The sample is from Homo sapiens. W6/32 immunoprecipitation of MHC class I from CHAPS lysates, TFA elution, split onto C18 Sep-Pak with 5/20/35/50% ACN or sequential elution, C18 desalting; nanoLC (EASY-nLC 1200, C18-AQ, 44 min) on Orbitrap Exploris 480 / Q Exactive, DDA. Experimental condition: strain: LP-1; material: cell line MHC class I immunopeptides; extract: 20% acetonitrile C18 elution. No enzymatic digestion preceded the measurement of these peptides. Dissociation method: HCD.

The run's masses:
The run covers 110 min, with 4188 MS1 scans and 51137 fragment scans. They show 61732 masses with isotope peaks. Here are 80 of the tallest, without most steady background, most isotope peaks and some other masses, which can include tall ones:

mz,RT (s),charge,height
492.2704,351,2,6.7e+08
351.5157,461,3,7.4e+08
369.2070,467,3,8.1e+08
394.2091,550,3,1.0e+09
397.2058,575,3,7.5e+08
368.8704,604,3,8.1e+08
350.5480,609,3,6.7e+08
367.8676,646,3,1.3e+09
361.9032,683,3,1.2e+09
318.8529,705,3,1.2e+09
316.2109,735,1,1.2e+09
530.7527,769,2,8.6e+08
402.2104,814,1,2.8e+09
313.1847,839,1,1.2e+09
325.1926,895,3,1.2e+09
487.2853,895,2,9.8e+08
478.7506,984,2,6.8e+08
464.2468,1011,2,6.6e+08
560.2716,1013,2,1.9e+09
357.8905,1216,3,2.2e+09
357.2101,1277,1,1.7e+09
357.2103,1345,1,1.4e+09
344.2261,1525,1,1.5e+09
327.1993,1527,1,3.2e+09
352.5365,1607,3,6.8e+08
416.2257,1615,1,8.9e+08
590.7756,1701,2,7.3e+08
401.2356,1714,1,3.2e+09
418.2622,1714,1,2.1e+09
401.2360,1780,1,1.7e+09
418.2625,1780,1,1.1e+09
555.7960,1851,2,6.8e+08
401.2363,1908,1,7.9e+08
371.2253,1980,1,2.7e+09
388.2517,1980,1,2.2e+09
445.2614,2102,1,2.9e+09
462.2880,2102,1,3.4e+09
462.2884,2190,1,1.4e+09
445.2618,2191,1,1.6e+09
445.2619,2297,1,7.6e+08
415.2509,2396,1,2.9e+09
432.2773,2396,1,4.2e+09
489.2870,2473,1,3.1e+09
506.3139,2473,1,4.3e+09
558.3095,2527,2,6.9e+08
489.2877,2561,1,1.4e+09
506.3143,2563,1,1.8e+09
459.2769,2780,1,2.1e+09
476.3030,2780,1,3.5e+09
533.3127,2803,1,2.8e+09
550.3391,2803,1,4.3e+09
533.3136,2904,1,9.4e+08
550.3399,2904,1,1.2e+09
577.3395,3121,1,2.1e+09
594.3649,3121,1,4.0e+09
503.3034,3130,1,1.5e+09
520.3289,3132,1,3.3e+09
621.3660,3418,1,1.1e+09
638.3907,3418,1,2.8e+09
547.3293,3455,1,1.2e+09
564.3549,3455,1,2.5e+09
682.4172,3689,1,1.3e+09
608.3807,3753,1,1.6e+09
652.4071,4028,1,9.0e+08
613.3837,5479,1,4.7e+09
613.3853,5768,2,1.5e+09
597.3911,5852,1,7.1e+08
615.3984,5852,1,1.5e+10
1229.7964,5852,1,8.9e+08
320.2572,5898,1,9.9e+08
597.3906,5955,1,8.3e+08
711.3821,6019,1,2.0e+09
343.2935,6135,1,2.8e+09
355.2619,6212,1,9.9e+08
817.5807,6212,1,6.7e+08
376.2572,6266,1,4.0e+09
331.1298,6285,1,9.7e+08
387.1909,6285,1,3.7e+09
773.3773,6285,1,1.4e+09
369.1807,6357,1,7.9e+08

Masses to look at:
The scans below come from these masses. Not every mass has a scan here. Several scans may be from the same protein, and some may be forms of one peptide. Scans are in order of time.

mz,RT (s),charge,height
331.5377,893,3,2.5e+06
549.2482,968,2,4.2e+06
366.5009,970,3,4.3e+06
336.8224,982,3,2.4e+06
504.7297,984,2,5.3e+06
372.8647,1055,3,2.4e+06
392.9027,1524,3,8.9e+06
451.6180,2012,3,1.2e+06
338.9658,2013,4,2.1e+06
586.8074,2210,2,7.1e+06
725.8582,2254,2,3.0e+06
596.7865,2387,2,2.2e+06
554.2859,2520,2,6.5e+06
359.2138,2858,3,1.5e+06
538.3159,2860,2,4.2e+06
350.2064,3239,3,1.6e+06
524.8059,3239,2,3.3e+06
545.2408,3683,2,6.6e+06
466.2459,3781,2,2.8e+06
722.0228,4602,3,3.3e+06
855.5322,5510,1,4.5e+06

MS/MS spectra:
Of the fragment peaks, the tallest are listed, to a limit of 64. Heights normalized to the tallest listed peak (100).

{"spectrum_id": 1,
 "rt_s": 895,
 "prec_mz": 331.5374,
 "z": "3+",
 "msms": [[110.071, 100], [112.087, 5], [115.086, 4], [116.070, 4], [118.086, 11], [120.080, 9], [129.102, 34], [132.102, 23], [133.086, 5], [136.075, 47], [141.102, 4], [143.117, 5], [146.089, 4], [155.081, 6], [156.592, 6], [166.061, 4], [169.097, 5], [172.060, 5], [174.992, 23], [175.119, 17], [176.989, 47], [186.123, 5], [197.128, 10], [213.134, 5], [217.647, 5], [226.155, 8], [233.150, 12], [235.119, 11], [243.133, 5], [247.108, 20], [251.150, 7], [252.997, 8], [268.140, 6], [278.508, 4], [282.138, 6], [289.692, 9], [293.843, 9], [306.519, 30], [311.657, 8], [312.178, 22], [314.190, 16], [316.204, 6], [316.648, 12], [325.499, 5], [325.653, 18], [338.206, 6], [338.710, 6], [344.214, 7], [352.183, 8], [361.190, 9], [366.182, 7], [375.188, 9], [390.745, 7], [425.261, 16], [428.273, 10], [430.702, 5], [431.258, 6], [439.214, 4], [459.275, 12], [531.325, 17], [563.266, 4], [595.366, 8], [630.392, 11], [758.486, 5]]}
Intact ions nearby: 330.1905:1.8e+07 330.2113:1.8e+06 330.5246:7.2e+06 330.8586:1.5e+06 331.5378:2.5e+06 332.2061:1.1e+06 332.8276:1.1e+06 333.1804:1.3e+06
Peak identities: [(132.10, "y1"), (531.33, "y5"), (630.39, "y6"), (758.49, "y7"), (428.27, "y8^2"), (235.12, "b2"), (338.21, "b6^2"), (431.26, "b8^2"), (251.15, "b5-H2O^2"), (110.07, "imm. H"), (112.09, "imm. R-NH3")]
Best hit: HPKVGRVSI (99%)

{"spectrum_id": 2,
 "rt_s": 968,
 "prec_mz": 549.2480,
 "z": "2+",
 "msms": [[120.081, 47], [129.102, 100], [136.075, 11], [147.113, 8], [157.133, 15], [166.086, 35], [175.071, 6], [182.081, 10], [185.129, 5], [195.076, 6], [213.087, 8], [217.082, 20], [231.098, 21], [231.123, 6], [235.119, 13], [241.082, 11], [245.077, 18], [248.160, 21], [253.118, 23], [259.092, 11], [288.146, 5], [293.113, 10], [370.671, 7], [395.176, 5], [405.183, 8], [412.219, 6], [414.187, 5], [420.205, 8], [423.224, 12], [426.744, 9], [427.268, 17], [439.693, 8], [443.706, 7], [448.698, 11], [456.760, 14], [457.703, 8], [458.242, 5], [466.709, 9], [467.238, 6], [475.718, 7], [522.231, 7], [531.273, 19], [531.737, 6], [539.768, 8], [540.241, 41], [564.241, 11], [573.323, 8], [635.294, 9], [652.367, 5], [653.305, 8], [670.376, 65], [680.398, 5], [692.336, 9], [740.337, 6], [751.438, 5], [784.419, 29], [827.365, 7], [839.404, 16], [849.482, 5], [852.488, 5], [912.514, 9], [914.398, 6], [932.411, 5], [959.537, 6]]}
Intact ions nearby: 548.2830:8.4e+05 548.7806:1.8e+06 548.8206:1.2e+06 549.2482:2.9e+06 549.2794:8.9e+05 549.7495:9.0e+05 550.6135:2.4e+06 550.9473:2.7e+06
Peak identities: [(166.09, "y1"), (253.12, "y2"), (564.24, "y5"), (692.34, "y6"), (839.40, "y7"), (420.21, "y7^2"), (259.09, "b2"), (932.41, "b8"), (466.71, "b8^2"), (475.72, "y8-H2O^2"), (241.08, "b2-H2O"), (653.31, "b5-H2O"), (740.34, "b6-H2O"), (370.67, "b6-H2O^2"), (827.37, "b7-H2O"), (414.19, "b7-H2O^2"), (914.40, "b8-H2O"), (457.70, "b8-H2O^2"), (231.10, "a2"), (540.24, "p-H2O^2"), (120.08, "imm. F")]
Best hit: EEFKHSSSF (99%)

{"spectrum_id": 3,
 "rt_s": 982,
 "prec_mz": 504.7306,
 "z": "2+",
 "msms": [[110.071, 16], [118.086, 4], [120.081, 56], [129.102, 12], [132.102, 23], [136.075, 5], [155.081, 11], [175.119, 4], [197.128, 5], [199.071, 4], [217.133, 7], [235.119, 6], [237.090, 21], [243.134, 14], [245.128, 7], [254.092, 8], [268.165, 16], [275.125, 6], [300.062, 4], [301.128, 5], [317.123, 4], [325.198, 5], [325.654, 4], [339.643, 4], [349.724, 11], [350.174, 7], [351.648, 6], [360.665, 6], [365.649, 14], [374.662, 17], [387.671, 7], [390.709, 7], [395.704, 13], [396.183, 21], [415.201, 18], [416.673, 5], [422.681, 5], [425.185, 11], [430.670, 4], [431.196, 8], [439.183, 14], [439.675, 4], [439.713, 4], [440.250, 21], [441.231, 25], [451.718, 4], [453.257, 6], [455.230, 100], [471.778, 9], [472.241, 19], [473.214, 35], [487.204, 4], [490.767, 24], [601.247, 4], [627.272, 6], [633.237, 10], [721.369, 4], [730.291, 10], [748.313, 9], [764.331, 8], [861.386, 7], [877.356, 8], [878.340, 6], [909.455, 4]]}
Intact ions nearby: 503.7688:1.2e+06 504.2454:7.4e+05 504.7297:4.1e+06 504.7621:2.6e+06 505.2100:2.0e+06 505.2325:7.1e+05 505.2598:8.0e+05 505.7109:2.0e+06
Peak identities: [(132.10, "y1"), (627.27, "y5"), (764.33, "y6"), (861.39, "y7"), (431.20, "y7^2"), (245.13, "b2"), (748.31, "b6"), (374.66, "b6^2"), (877.36, "b7"), (439.18, "b7^2"), (243.13, "y2-H2O"), (422.68, "y7-NH3^2"), (430.67, "b7-NH3^2"), (217.13, "a2"), (487.20, "PHHD internal"), (601.25, "PHHDN internal"), (730.29, "PHHDNE internal"), (110.07, "imm. H"), (120.08, "imm. F")]
Best hit: FPHHDNEL (99%)

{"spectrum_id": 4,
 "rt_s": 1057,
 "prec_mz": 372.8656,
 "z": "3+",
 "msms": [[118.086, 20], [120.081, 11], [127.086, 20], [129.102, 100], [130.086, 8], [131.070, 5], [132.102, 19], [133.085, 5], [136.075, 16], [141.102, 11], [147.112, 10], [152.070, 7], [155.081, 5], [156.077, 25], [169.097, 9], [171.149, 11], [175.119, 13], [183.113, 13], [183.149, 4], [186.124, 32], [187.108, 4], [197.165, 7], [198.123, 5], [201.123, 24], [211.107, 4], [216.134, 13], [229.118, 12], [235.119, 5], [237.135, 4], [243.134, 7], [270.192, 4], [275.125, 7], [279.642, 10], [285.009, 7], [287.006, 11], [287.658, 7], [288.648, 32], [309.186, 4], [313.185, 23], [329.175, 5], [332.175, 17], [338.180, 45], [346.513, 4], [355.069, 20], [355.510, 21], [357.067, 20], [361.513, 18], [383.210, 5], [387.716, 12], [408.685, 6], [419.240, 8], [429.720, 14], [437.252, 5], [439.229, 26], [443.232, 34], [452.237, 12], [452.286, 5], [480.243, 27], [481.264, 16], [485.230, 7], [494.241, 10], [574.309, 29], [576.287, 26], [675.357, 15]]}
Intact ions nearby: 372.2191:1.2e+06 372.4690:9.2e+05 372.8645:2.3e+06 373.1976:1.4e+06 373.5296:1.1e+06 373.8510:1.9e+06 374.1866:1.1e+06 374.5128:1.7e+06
Peak identities: [(175.12, "y1"), (338.18, "y2"), (439.23, "y3"), (576.29, "y4"), (288.65, "y4^2"), (675.36, "y5"), (387.72, "y6^2"), (452.24, "y7^2"), (279.64, "y4-H2O^2"), (329.18, "y5-H2O^2"), (443.23, "y7-H2O^2"), (186.12, "a2"), (437.25, "VVHT internal"), (136.08, "imm. Y")]
Best hit: NVEVVHTYR (99%)

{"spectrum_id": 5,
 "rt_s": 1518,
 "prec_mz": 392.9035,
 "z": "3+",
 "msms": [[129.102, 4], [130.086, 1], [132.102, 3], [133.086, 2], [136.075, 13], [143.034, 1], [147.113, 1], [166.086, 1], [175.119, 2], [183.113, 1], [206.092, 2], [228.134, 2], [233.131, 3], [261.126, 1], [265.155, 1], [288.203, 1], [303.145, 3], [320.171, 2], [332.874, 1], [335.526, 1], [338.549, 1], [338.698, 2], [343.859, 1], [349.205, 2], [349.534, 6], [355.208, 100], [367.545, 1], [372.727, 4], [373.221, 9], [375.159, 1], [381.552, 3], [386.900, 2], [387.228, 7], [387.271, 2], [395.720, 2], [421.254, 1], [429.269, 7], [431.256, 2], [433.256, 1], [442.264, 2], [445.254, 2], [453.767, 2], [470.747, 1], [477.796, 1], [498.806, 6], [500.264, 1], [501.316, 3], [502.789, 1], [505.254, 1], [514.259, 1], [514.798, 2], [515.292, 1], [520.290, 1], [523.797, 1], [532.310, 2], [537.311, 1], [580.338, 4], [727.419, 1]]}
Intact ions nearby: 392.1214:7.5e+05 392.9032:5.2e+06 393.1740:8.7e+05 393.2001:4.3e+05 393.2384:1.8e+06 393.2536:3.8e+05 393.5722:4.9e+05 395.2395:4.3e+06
Peak identities: [(132.10, "y1"), (288.20, "y2"), (387.27, "y3"), (501.32, "y4"), (372.73, "y6^2"), (429.27, "y7^2"), (338.55, "y8^3"), (320.17, "b2"), (433.26, "b3"), (520.29, "b4"), (338.70, "b5^2"), (395.72, "b6^2"), (445.25, "b7^2"), (727.42, "y6-NH3"), (498.81, "y8-NH3^2"), (303.15, "b2-NH3"), (386.90, "p-H2O^3"), (387.23, "p-NH3^3"), (136.08, "imm. Y")]
Best hit: YRISRNVRL (99%)

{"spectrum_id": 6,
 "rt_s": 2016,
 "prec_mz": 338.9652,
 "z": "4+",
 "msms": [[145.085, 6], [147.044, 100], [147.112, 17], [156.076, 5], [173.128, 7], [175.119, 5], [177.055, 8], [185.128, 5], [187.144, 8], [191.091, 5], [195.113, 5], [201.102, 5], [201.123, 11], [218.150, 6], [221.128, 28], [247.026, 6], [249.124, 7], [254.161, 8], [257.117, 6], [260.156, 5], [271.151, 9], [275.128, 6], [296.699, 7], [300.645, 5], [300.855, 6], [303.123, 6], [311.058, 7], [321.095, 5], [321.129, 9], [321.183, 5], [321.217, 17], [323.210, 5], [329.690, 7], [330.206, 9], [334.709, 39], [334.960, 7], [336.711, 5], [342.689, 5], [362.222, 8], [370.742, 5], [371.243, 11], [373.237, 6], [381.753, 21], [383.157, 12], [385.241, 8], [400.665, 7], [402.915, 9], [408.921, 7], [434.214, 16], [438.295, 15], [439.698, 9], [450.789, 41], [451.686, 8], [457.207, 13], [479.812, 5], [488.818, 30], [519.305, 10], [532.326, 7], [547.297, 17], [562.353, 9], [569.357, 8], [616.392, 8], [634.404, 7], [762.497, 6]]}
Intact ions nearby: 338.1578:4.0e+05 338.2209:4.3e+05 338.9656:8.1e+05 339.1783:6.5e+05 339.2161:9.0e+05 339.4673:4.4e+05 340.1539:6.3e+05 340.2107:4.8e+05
Peak identities: [(147.11, "y1"), (218.15, "y2"), (634.40, "y5"), (762.50, "y6"), (381.75, "y6^2"), (438.30, "y7^2"), (488.82, "y8^2"), (562.35, "y9^2"), (408.92, "y10^3"), (402.92, "b10^3"), (201.12, "y2-NH3"), (373.24, "y6-NH3^2"), (479.81, "y8-H2O^2"), (334.71, "p-NH3^4"), (334.96, "p-NH3^4 isotope")]
Best hit: KTFTIKRFLAK (99%)

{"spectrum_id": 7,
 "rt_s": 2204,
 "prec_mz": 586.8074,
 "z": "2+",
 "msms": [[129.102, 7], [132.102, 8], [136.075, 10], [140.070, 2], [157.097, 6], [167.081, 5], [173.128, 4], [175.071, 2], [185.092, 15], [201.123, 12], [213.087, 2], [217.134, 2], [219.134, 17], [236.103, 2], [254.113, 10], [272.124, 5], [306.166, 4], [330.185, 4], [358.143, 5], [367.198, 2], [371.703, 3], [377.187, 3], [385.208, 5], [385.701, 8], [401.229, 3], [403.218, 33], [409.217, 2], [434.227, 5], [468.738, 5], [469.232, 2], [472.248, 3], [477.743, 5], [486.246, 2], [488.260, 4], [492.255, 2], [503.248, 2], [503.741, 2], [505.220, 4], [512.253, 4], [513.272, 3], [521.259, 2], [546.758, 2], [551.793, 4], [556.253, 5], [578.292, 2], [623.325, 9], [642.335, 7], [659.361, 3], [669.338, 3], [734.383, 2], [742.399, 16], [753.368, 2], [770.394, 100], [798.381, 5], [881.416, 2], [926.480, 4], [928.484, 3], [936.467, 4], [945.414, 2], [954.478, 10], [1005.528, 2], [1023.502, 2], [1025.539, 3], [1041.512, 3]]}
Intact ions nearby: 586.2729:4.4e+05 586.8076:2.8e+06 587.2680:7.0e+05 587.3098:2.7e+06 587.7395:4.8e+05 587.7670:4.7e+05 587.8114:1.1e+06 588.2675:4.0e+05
Peak identities: [(132.10, "y1"), (219.13, "y2"), (306.17, "y3"), (403.22, "y4"), (928.48, "y9"), (1025.54, "y10"), (513.27, "y10^2"), (401.23, "b3"), (488.26, "b4"), (642.34, "b6"), (770.39, "b7"), (385.70, "b7^2"), (434.23, "b8^2"), (954.48, "b9"), (477.74, "b9^2"), (1041.51, "b10"), (521.26, "b10^2"), (201.12, "y2-H2O"), (385.21, "y4-H2O"), (753.37, "b7-NH3"), (377.19, "b7-NH3^2"), (936.47, "b9-H2O"), (468.74, "b9-H2O^2"), (469.23, "b9-NH3^2"), (1023.50, "b10-H2O"), (512.25, "b10-H2O^2"), (217.13, "a2"), (742.40, "a7"), (926.48, "a9"), (578.29, "p-NH3^2"), (157.10, "SP-CO internal"), (167.08, "SP-H2O internal"), (175.07, "SS internal"), (185.09, "SP internal"), (254.11, "PSS-H2O internal"), (272.12, "PSS internal"), (623.33, "PRSPGQ internal")]
Best hit: FPRSPGQPSSL (99%)

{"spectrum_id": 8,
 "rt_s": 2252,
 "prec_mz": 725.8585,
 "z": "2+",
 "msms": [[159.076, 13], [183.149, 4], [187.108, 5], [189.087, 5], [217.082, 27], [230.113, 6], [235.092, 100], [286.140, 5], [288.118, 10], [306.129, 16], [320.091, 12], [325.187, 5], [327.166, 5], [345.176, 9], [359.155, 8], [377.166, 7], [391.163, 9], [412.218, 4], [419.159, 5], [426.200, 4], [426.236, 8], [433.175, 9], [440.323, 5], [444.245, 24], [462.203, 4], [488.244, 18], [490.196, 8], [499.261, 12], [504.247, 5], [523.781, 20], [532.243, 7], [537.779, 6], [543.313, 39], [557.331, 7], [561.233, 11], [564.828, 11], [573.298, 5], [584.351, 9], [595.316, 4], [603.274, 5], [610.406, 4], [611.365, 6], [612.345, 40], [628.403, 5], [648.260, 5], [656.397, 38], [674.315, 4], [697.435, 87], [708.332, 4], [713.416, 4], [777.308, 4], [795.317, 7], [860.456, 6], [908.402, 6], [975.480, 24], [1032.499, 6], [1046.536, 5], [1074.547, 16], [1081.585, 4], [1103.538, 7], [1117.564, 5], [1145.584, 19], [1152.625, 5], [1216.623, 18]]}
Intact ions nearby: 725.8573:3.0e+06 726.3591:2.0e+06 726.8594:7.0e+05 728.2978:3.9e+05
Peak identities: [(235.09, "y2"), (306.13, "y3"), (377.17, "y4"), (795.32, "y8"), (908.40, "y9"), (217.08, "b2"), (345.18, "b3"), (444.25, "b4"), (543.31, "b5"), (656.40, "b6"), (713.42, "b7"), (860.46, "b8"), (975.48, "b9"), (488.24, "b9^2"), (1074.55, "b10"), (537.78, "b10^2"), (1145.58, "b11"), (573.30, "b11^2"), (1216.62, "b12"), (288.12, "y3-H2O"), (359.16, "y4-H2O"), (777.31, "y8-H2O"), (327.17, "b3-H2O"), (426.24, "b4-H2O"), (1081.59, "b11-CH4SO"), (1152.63, "b12-CH4SO"), (189.09, "a2"), (628.40, "a6"), (159.08, "AS internal"), (230.11, "AAS internal"), (286.14, "DVA internal"), (320.09, "GM[+15.9949]D internal"), (419.16, "GM[+15.9949]DV internal"), (433.18, "IGM[+15.9949]D internal"), (440.32, "KVVI internal")]
Best hit: TDKVVIGM[+15.9949]DVAASE (99%)

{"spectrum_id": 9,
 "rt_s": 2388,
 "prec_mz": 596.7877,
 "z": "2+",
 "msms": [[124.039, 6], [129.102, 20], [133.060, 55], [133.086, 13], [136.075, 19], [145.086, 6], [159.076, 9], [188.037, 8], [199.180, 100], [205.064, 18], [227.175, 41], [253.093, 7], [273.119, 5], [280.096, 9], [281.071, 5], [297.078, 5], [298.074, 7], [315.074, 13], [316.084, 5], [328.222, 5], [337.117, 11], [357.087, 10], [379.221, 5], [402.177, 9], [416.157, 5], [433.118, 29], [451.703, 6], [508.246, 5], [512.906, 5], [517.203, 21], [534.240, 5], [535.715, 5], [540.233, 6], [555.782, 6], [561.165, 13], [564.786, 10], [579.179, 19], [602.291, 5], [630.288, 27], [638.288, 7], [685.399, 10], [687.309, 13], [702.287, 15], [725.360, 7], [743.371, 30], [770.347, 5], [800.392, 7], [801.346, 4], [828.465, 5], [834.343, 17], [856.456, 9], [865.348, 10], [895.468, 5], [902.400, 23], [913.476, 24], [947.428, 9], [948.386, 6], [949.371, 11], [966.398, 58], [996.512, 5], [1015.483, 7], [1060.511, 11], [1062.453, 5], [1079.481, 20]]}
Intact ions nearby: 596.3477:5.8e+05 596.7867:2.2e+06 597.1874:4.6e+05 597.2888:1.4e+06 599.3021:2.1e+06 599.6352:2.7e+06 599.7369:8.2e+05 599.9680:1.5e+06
Peak identities: [(133.06, "y1"), (280.10, "y2"), (337.12, "y3"), (702.29, "y6"), (865.35, "y7"), (966.40, "y8"), (1079.48, "y9"), (227.18, "b2"), (328.22, "b3"), (743.37, "b6"), (856.46, "b7"), (913.48, "b8"), (1060.51, "b9"), (273.12, "y3-CH4SO"), (638.29, "y6-CH4SO"), (801.35, "y7-CH4SO"), (902.40, "y8-CH4SO"), (948.39, "y8-H2O"), (949.37, "y8-NH3"), (1015.48, "y9-CH4SO"), (1062.45, "y9-NH3"), (725.36, "b6-H2O"), (895.47, "b8-H2O"), (996.51, "b9-CH4SO"), (199.18, "a2"), (828.47, "a7"), (564.79, "p-CH4SO^2"), (205.06, "GM[+15.9949] internal"), (253.09, "HD internal"), (402.18, "TYH internal"), (416.16, "YHD internal"), (517.20, "TYHD internal"), (136.08, "imm. Y")]
Best hit: ILTYHDIGM[+15.9949]N (99%)

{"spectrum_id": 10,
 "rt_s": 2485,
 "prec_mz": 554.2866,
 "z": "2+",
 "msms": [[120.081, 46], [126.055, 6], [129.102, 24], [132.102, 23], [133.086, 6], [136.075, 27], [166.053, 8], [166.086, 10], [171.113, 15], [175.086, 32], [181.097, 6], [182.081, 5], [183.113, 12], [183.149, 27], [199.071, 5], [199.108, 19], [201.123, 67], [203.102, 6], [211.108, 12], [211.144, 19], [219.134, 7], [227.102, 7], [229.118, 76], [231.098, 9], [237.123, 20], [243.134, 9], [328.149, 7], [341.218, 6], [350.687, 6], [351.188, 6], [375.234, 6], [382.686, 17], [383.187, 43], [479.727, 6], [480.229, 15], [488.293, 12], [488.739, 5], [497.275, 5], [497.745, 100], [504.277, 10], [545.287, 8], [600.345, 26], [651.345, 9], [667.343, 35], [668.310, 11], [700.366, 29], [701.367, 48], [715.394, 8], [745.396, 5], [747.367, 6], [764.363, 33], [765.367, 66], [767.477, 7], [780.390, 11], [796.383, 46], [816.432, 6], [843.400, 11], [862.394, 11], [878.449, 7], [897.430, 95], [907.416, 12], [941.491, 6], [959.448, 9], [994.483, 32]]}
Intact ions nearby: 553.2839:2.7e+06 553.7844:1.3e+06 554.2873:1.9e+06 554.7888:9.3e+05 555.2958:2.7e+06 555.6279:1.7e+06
Peak identities: [(132.10, "y1"), (219.13, "y2"), (375.23, "y3"), (504.28, "y4"), (667.34, "y5"), (796.38, "y6"), (897.43, "y7"), (994.48, "y8"), (497.75, "y8^2"), (211.14, "b2"), (488.74, "b8^2"), (201.12, "y2-H2O"), (959.45, "b8-NH3"), (480.23, "b8-NH3^2"), (183.15, "a2"), (545.29, "p-H2O^2"), (171.11, "PT-CO internal"), (181.10, "PT-H2O internal"), (199.11, "PT internal"), (203.10, "TE-CO internal"), (231.10, "TE internal"), (328.15, "PTE internal"), (136.08, "imm. Y")]
Best hit: LPTEYERSL (99%)

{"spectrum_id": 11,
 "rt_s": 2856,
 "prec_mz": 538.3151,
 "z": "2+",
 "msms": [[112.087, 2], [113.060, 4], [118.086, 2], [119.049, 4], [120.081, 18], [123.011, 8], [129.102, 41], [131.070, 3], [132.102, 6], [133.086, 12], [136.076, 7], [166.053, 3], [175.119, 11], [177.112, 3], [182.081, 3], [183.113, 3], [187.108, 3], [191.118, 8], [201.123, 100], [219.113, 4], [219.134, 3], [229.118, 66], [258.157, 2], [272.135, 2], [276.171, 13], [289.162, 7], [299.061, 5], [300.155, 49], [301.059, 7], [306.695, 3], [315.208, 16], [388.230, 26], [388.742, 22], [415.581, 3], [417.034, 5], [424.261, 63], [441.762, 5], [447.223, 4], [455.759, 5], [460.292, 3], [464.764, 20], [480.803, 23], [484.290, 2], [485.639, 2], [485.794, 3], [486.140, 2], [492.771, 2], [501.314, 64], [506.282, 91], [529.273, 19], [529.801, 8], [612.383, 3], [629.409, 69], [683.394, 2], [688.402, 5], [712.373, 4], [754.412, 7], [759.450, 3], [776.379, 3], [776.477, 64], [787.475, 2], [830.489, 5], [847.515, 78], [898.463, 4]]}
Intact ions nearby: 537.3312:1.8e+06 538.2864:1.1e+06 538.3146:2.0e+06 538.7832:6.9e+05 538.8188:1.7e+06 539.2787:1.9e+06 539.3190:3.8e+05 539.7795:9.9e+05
Peak identities: [(175.12, "y1"), (289.16, "y2"), (388.23, "y3"), (501.31, "y4"), (629.41, "y5"), (315.21, "y5^2"), (776.48, "y6"), (388.74, "y6^2"), (847.52, "y7"), (424.26, "y7^2"), (480.80, "y8^2"), (229.12, "b2"), (300.16, "b3"), (447.22, "b4"), (688.40, "b6"), (787.48, "b7"), (272.14, "y2-NH3"), (484.29, "y4-NH3"), (612.38, "y5-NH3"), (306.70, "y5-NH3^2"), (759.45, "y6-NH3"), (830.49, "y7-NH3"), (201.12, "a2"), (529.80, "p-NH3^2"), (191.12, "AF-CO internal"), (219.11, "AF internal"), (276.17, "FK internal"), (460.29, "IAFK internal"), (112.09, "imm. R-NH3"), (120.08, "imm. F")]
Best hit: DIAFKIVNR (99%)

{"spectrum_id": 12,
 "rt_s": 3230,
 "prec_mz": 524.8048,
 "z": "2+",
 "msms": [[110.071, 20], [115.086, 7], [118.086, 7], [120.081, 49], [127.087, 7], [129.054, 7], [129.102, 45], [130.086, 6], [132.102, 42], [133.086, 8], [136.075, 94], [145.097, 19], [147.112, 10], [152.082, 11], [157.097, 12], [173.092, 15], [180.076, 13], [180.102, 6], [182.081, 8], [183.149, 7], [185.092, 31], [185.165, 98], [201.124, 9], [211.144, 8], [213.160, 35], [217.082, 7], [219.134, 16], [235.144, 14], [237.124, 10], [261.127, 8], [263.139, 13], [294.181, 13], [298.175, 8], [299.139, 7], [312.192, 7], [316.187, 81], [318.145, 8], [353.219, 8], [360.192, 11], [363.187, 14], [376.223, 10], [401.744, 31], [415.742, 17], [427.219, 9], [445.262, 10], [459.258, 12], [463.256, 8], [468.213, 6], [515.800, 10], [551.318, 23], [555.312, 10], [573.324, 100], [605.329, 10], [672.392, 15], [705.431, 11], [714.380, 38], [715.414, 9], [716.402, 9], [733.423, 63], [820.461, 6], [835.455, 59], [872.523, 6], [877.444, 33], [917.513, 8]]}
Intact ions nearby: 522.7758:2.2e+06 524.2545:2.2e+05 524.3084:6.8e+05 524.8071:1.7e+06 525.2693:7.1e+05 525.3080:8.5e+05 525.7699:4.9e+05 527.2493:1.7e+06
Peak identities: [(132.10, "y1"), (219.13, "y2"), (316.19, "y3"), (463.26, "y4"), (733.42, "b6"), (415.74, "b7^2"), (917.51, "b8"), (459.26, "b8^2"), (201.12, "y2-H2O"), (298.18, "y3-H2O"), (715.41, "b6-H2O"), (716.40, "b6-NH3"), (705.43, "a6"), (515.80, "p-H2O^2"), (120.08, "imm. F")]
Best hit: KTKDLFPSL (99%)

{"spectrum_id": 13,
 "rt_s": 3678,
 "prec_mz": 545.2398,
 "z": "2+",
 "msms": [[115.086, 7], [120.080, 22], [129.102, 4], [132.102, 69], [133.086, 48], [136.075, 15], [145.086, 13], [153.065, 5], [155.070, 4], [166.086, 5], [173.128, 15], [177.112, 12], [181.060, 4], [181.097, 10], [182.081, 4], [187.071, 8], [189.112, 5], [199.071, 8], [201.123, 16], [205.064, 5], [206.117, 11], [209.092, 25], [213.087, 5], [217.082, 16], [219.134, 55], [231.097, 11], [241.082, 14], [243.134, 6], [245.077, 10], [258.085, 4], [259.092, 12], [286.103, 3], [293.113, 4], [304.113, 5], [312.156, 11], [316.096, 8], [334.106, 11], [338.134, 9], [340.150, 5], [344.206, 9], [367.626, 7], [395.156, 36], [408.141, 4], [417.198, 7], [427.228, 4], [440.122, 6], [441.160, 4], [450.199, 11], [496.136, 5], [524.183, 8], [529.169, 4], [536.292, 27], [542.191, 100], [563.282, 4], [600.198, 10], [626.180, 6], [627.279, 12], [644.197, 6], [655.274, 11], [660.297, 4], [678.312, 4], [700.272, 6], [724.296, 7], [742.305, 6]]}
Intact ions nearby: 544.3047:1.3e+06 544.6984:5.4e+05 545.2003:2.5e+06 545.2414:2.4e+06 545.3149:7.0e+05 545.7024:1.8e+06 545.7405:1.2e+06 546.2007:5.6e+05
Peak identities: [(132.10, "y1"), (219.13, "y2"), (209.09, "b2"), (338.13, "b3"), (395.16, "b4"), (542.19, "b5"), (655.27, "b6"), (742.31, "b7"), (201.12, "y2-H2O"), (417.20, "y4-H2O"), (524.18, "b5-H2O"), (678.31, "b7-CH4SO"), (724.30, "b7-H2O"), (181.10, "a2"), (627.28, "a6"), (187.07, "EG internal"), (199.07, "SE-H2O internal"), (205.06, "GM[+15.9949] internal"), (217.08, "SE internal"), (286.10, "SES-H2O internal"), (304.11, "SES internal"), (316.10, "EGM[+15.9949]-H2O internal"), (334.11, "EGM[+15.9949] internal")]
Best hit: [-17.0265]-QPEGM[+15.9949]ISESL (99%)

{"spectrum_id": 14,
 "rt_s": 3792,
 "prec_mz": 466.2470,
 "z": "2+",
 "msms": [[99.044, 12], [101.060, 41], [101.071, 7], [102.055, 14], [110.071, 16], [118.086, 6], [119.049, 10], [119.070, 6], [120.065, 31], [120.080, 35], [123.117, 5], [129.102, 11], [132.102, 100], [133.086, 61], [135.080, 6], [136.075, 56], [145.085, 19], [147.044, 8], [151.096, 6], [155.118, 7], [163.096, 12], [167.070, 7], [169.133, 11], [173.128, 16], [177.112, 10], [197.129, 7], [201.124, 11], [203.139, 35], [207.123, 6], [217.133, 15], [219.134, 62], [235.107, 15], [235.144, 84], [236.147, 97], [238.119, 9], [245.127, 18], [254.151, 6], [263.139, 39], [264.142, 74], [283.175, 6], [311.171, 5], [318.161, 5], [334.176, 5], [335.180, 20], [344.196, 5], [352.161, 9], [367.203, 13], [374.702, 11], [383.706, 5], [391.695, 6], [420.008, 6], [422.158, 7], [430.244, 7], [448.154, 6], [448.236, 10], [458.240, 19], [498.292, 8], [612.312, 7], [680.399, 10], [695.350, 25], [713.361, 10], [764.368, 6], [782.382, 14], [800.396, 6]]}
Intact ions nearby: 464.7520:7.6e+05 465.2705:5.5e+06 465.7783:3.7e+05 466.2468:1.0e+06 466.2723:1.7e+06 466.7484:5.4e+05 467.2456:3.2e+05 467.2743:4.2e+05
Peak identities: [(132.10, "y1"), (219.13, "y2"), (245.13, "b2"), (344.20, "b3"), (458.24, "b5"), (612.31, "b7"), (713.36, "b8"), (800.40, "b9"), (201.12, "y2-H2O"), (695.35, "b8-H2O"), (782.38, "b9-H2O"), (217.13, "a2"), (430.24, "a5"), (254.15, "PVG internal"), (311.17, "PVGG internal"), (120.08, "imm. F")]
Best hit: FPVGGPGTSL (99%)

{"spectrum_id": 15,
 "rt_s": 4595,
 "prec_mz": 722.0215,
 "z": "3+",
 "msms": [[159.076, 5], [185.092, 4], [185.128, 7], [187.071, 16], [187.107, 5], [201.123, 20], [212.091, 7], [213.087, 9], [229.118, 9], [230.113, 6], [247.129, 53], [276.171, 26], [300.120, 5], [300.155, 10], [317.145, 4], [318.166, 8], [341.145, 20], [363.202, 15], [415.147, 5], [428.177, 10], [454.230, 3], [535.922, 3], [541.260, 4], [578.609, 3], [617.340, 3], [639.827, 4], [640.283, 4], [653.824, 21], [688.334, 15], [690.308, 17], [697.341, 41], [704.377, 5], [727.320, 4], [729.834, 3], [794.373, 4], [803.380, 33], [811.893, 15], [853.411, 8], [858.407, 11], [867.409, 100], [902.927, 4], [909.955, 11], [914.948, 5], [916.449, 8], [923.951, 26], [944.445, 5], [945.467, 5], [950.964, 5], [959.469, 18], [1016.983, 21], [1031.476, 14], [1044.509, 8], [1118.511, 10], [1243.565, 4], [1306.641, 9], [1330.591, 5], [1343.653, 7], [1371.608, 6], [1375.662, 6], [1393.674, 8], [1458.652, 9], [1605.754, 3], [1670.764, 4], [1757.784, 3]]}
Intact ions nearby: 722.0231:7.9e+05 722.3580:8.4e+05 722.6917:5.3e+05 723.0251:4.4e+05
Peak identities: [(247.13, "y2"), (318.17, "y3"), (276.17, "b2"), (363.20, "b3"), (690.31, "b6"), (1306.64, "b11"), (653.82, "b11^2"), (1393.67, "b12"), (697.34, "b12^2"), (1605.75, "b14"), (803.38, "b14^2"), (867.41, "b15^2"), (923.95, "b16^2"), (959.47, "b17^2"), (1016.98, "b18^2"), (229.12, "y2-H2O"), (300.16, "y3-H2O"), (1375.66, "b12-H2O"), (688.33, "b12-H2O^2"), (794.37, "b14-H2O^2"), (914.95, "b16-H2O^2"), (950.96, "b17-NH3^2"), (159.08, "AD-CO internal"), (185.09, "SP internal"), (185.13, "LA internal"), (187.07, "AD internal"), (201.12, "IS internal"), (213.09, "PD internal"), (300.12, "SPD internal"), (341.15, "PDQ internal"), (415.15, "SPDD internal"), (428.18, "SPDQ internal"), (454.23, "PDQL internal"), (617.34, "PSRYI internal")]
Best hit: FKSPDDPSRYISPDQLADL (99%)

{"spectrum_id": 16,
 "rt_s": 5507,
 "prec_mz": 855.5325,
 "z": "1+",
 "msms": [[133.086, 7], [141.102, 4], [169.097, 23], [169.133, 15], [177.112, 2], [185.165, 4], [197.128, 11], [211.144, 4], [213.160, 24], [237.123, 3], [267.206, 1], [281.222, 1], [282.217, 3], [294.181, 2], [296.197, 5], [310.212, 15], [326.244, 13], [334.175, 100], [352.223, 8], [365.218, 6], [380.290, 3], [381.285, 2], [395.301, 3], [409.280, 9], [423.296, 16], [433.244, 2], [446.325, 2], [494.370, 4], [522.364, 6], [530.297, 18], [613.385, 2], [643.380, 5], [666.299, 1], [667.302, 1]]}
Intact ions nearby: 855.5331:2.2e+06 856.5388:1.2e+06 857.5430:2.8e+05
Peak identities: [(237.12, "y2"), (334.18, "y3"), (433.24, "y4"), (530.30, "y5"), (643.38, "y6"), (213.16, "b2"), (326.24, "b3"), (423.30, "b4"), (522.36, "b5"), (185.17, "a2"), (395.30, "a4"), (494.37, "a5"), (141.10, "PA-CO internal"), (169.10, "PA internal"), (169.13, "PV-CO internal"), (197.13, "PV internal"), (211.14, "LP internal"), (294.18, "PVP internal"), (310.21, "LPV internal"), (365.22, "PVPA internal")]
Best hit: VILPVPAF (99%)

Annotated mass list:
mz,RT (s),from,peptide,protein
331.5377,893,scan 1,HPKVGRVSI,ADAR
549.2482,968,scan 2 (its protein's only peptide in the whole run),EEFKHSSSF,OTOGL (rests on one peptide)
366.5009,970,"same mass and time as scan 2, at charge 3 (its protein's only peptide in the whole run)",EEFKHSSSF,OTOGL (rests on one peptide)
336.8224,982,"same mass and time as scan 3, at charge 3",FPHHDNEL,CARS1
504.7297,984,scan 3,FPHHDNEL,CARS1
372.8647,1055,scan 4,NVEVVHTYR,NDRG1
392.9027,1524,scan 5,YRISRNVRL,SZT2
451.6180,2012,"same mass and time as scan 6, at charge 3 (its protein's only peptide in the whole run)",KTFTIKRFLAK,RPL39L (rests on one peptide)
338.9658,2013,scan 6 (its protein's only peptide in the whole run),KTFTIKRFLAK,RPL39L (rests on one peptide)
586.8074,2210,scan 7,FPRSPGQPSSL,SZT2
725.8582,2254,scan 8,TDKVVIGM[+15.9949]DVAASE,ENO1
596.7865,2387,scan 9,ILTYHDIGM[+15.9949]N,NDRG1
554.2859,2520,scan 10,LPTEYERSL,FMNL1
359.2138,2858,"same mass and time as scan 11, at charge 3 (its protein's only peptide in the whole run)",DIAFKIVNR,CACTIN (rests on one peptide)
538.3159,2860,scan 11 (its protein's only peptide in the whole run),DIAFKIVNR,CACTIN (rests on one peptide)
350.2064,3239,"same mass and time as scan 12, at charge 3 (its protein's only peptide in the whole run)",KTKDLFPSL,RLF (rests on one peptide)
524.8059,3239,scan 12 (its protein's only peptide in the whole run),KTKDLFPSL,RLF (rests on one peptide)
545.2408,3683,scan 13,[-17.0265]-QPEGM[+15.9949]ISESL,ADAR
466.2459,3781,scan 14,FPVGGPGTSL,CARS1
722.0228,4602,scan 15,FKSPDDPSRYISPDQLADL,ENO1
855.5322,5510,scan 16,VILPVPAF,ENO1

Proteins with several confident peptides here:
- Scans 1 and 13: 2 peptides of Double-stranded RNA-specific adenosine deaminase (ADAR, P55265). These scans cover residues 693-702 and 1103-1111 of its 1226 residues.
- Scans 3 and 14: 2 peptides of Cysteine--tRNA ligase, cytoplasmic (CARS1, P49589). These scans cover residues 371-378 and 569-578 of its 748 residues.
- Scans 4 and 9: 2 peptides of Protein NDRG1 (NDRG1, Q92597). These scans cover residues 59-68 and 204-212 of its 394 residues.
- Scans 5 and 7: 2 peptides of KICSTOR complex protein SZT2 (SZT2, Q5T011). These scans cover residues 24-32 and 1648-1658 of its 3432 residues.
- Scans 8, 15 and 16: 3 peptides of Alpha-enolase (ENO1, P06733). These scans cover residues 143-150, 237-250 and 261-279 of its 434 residues.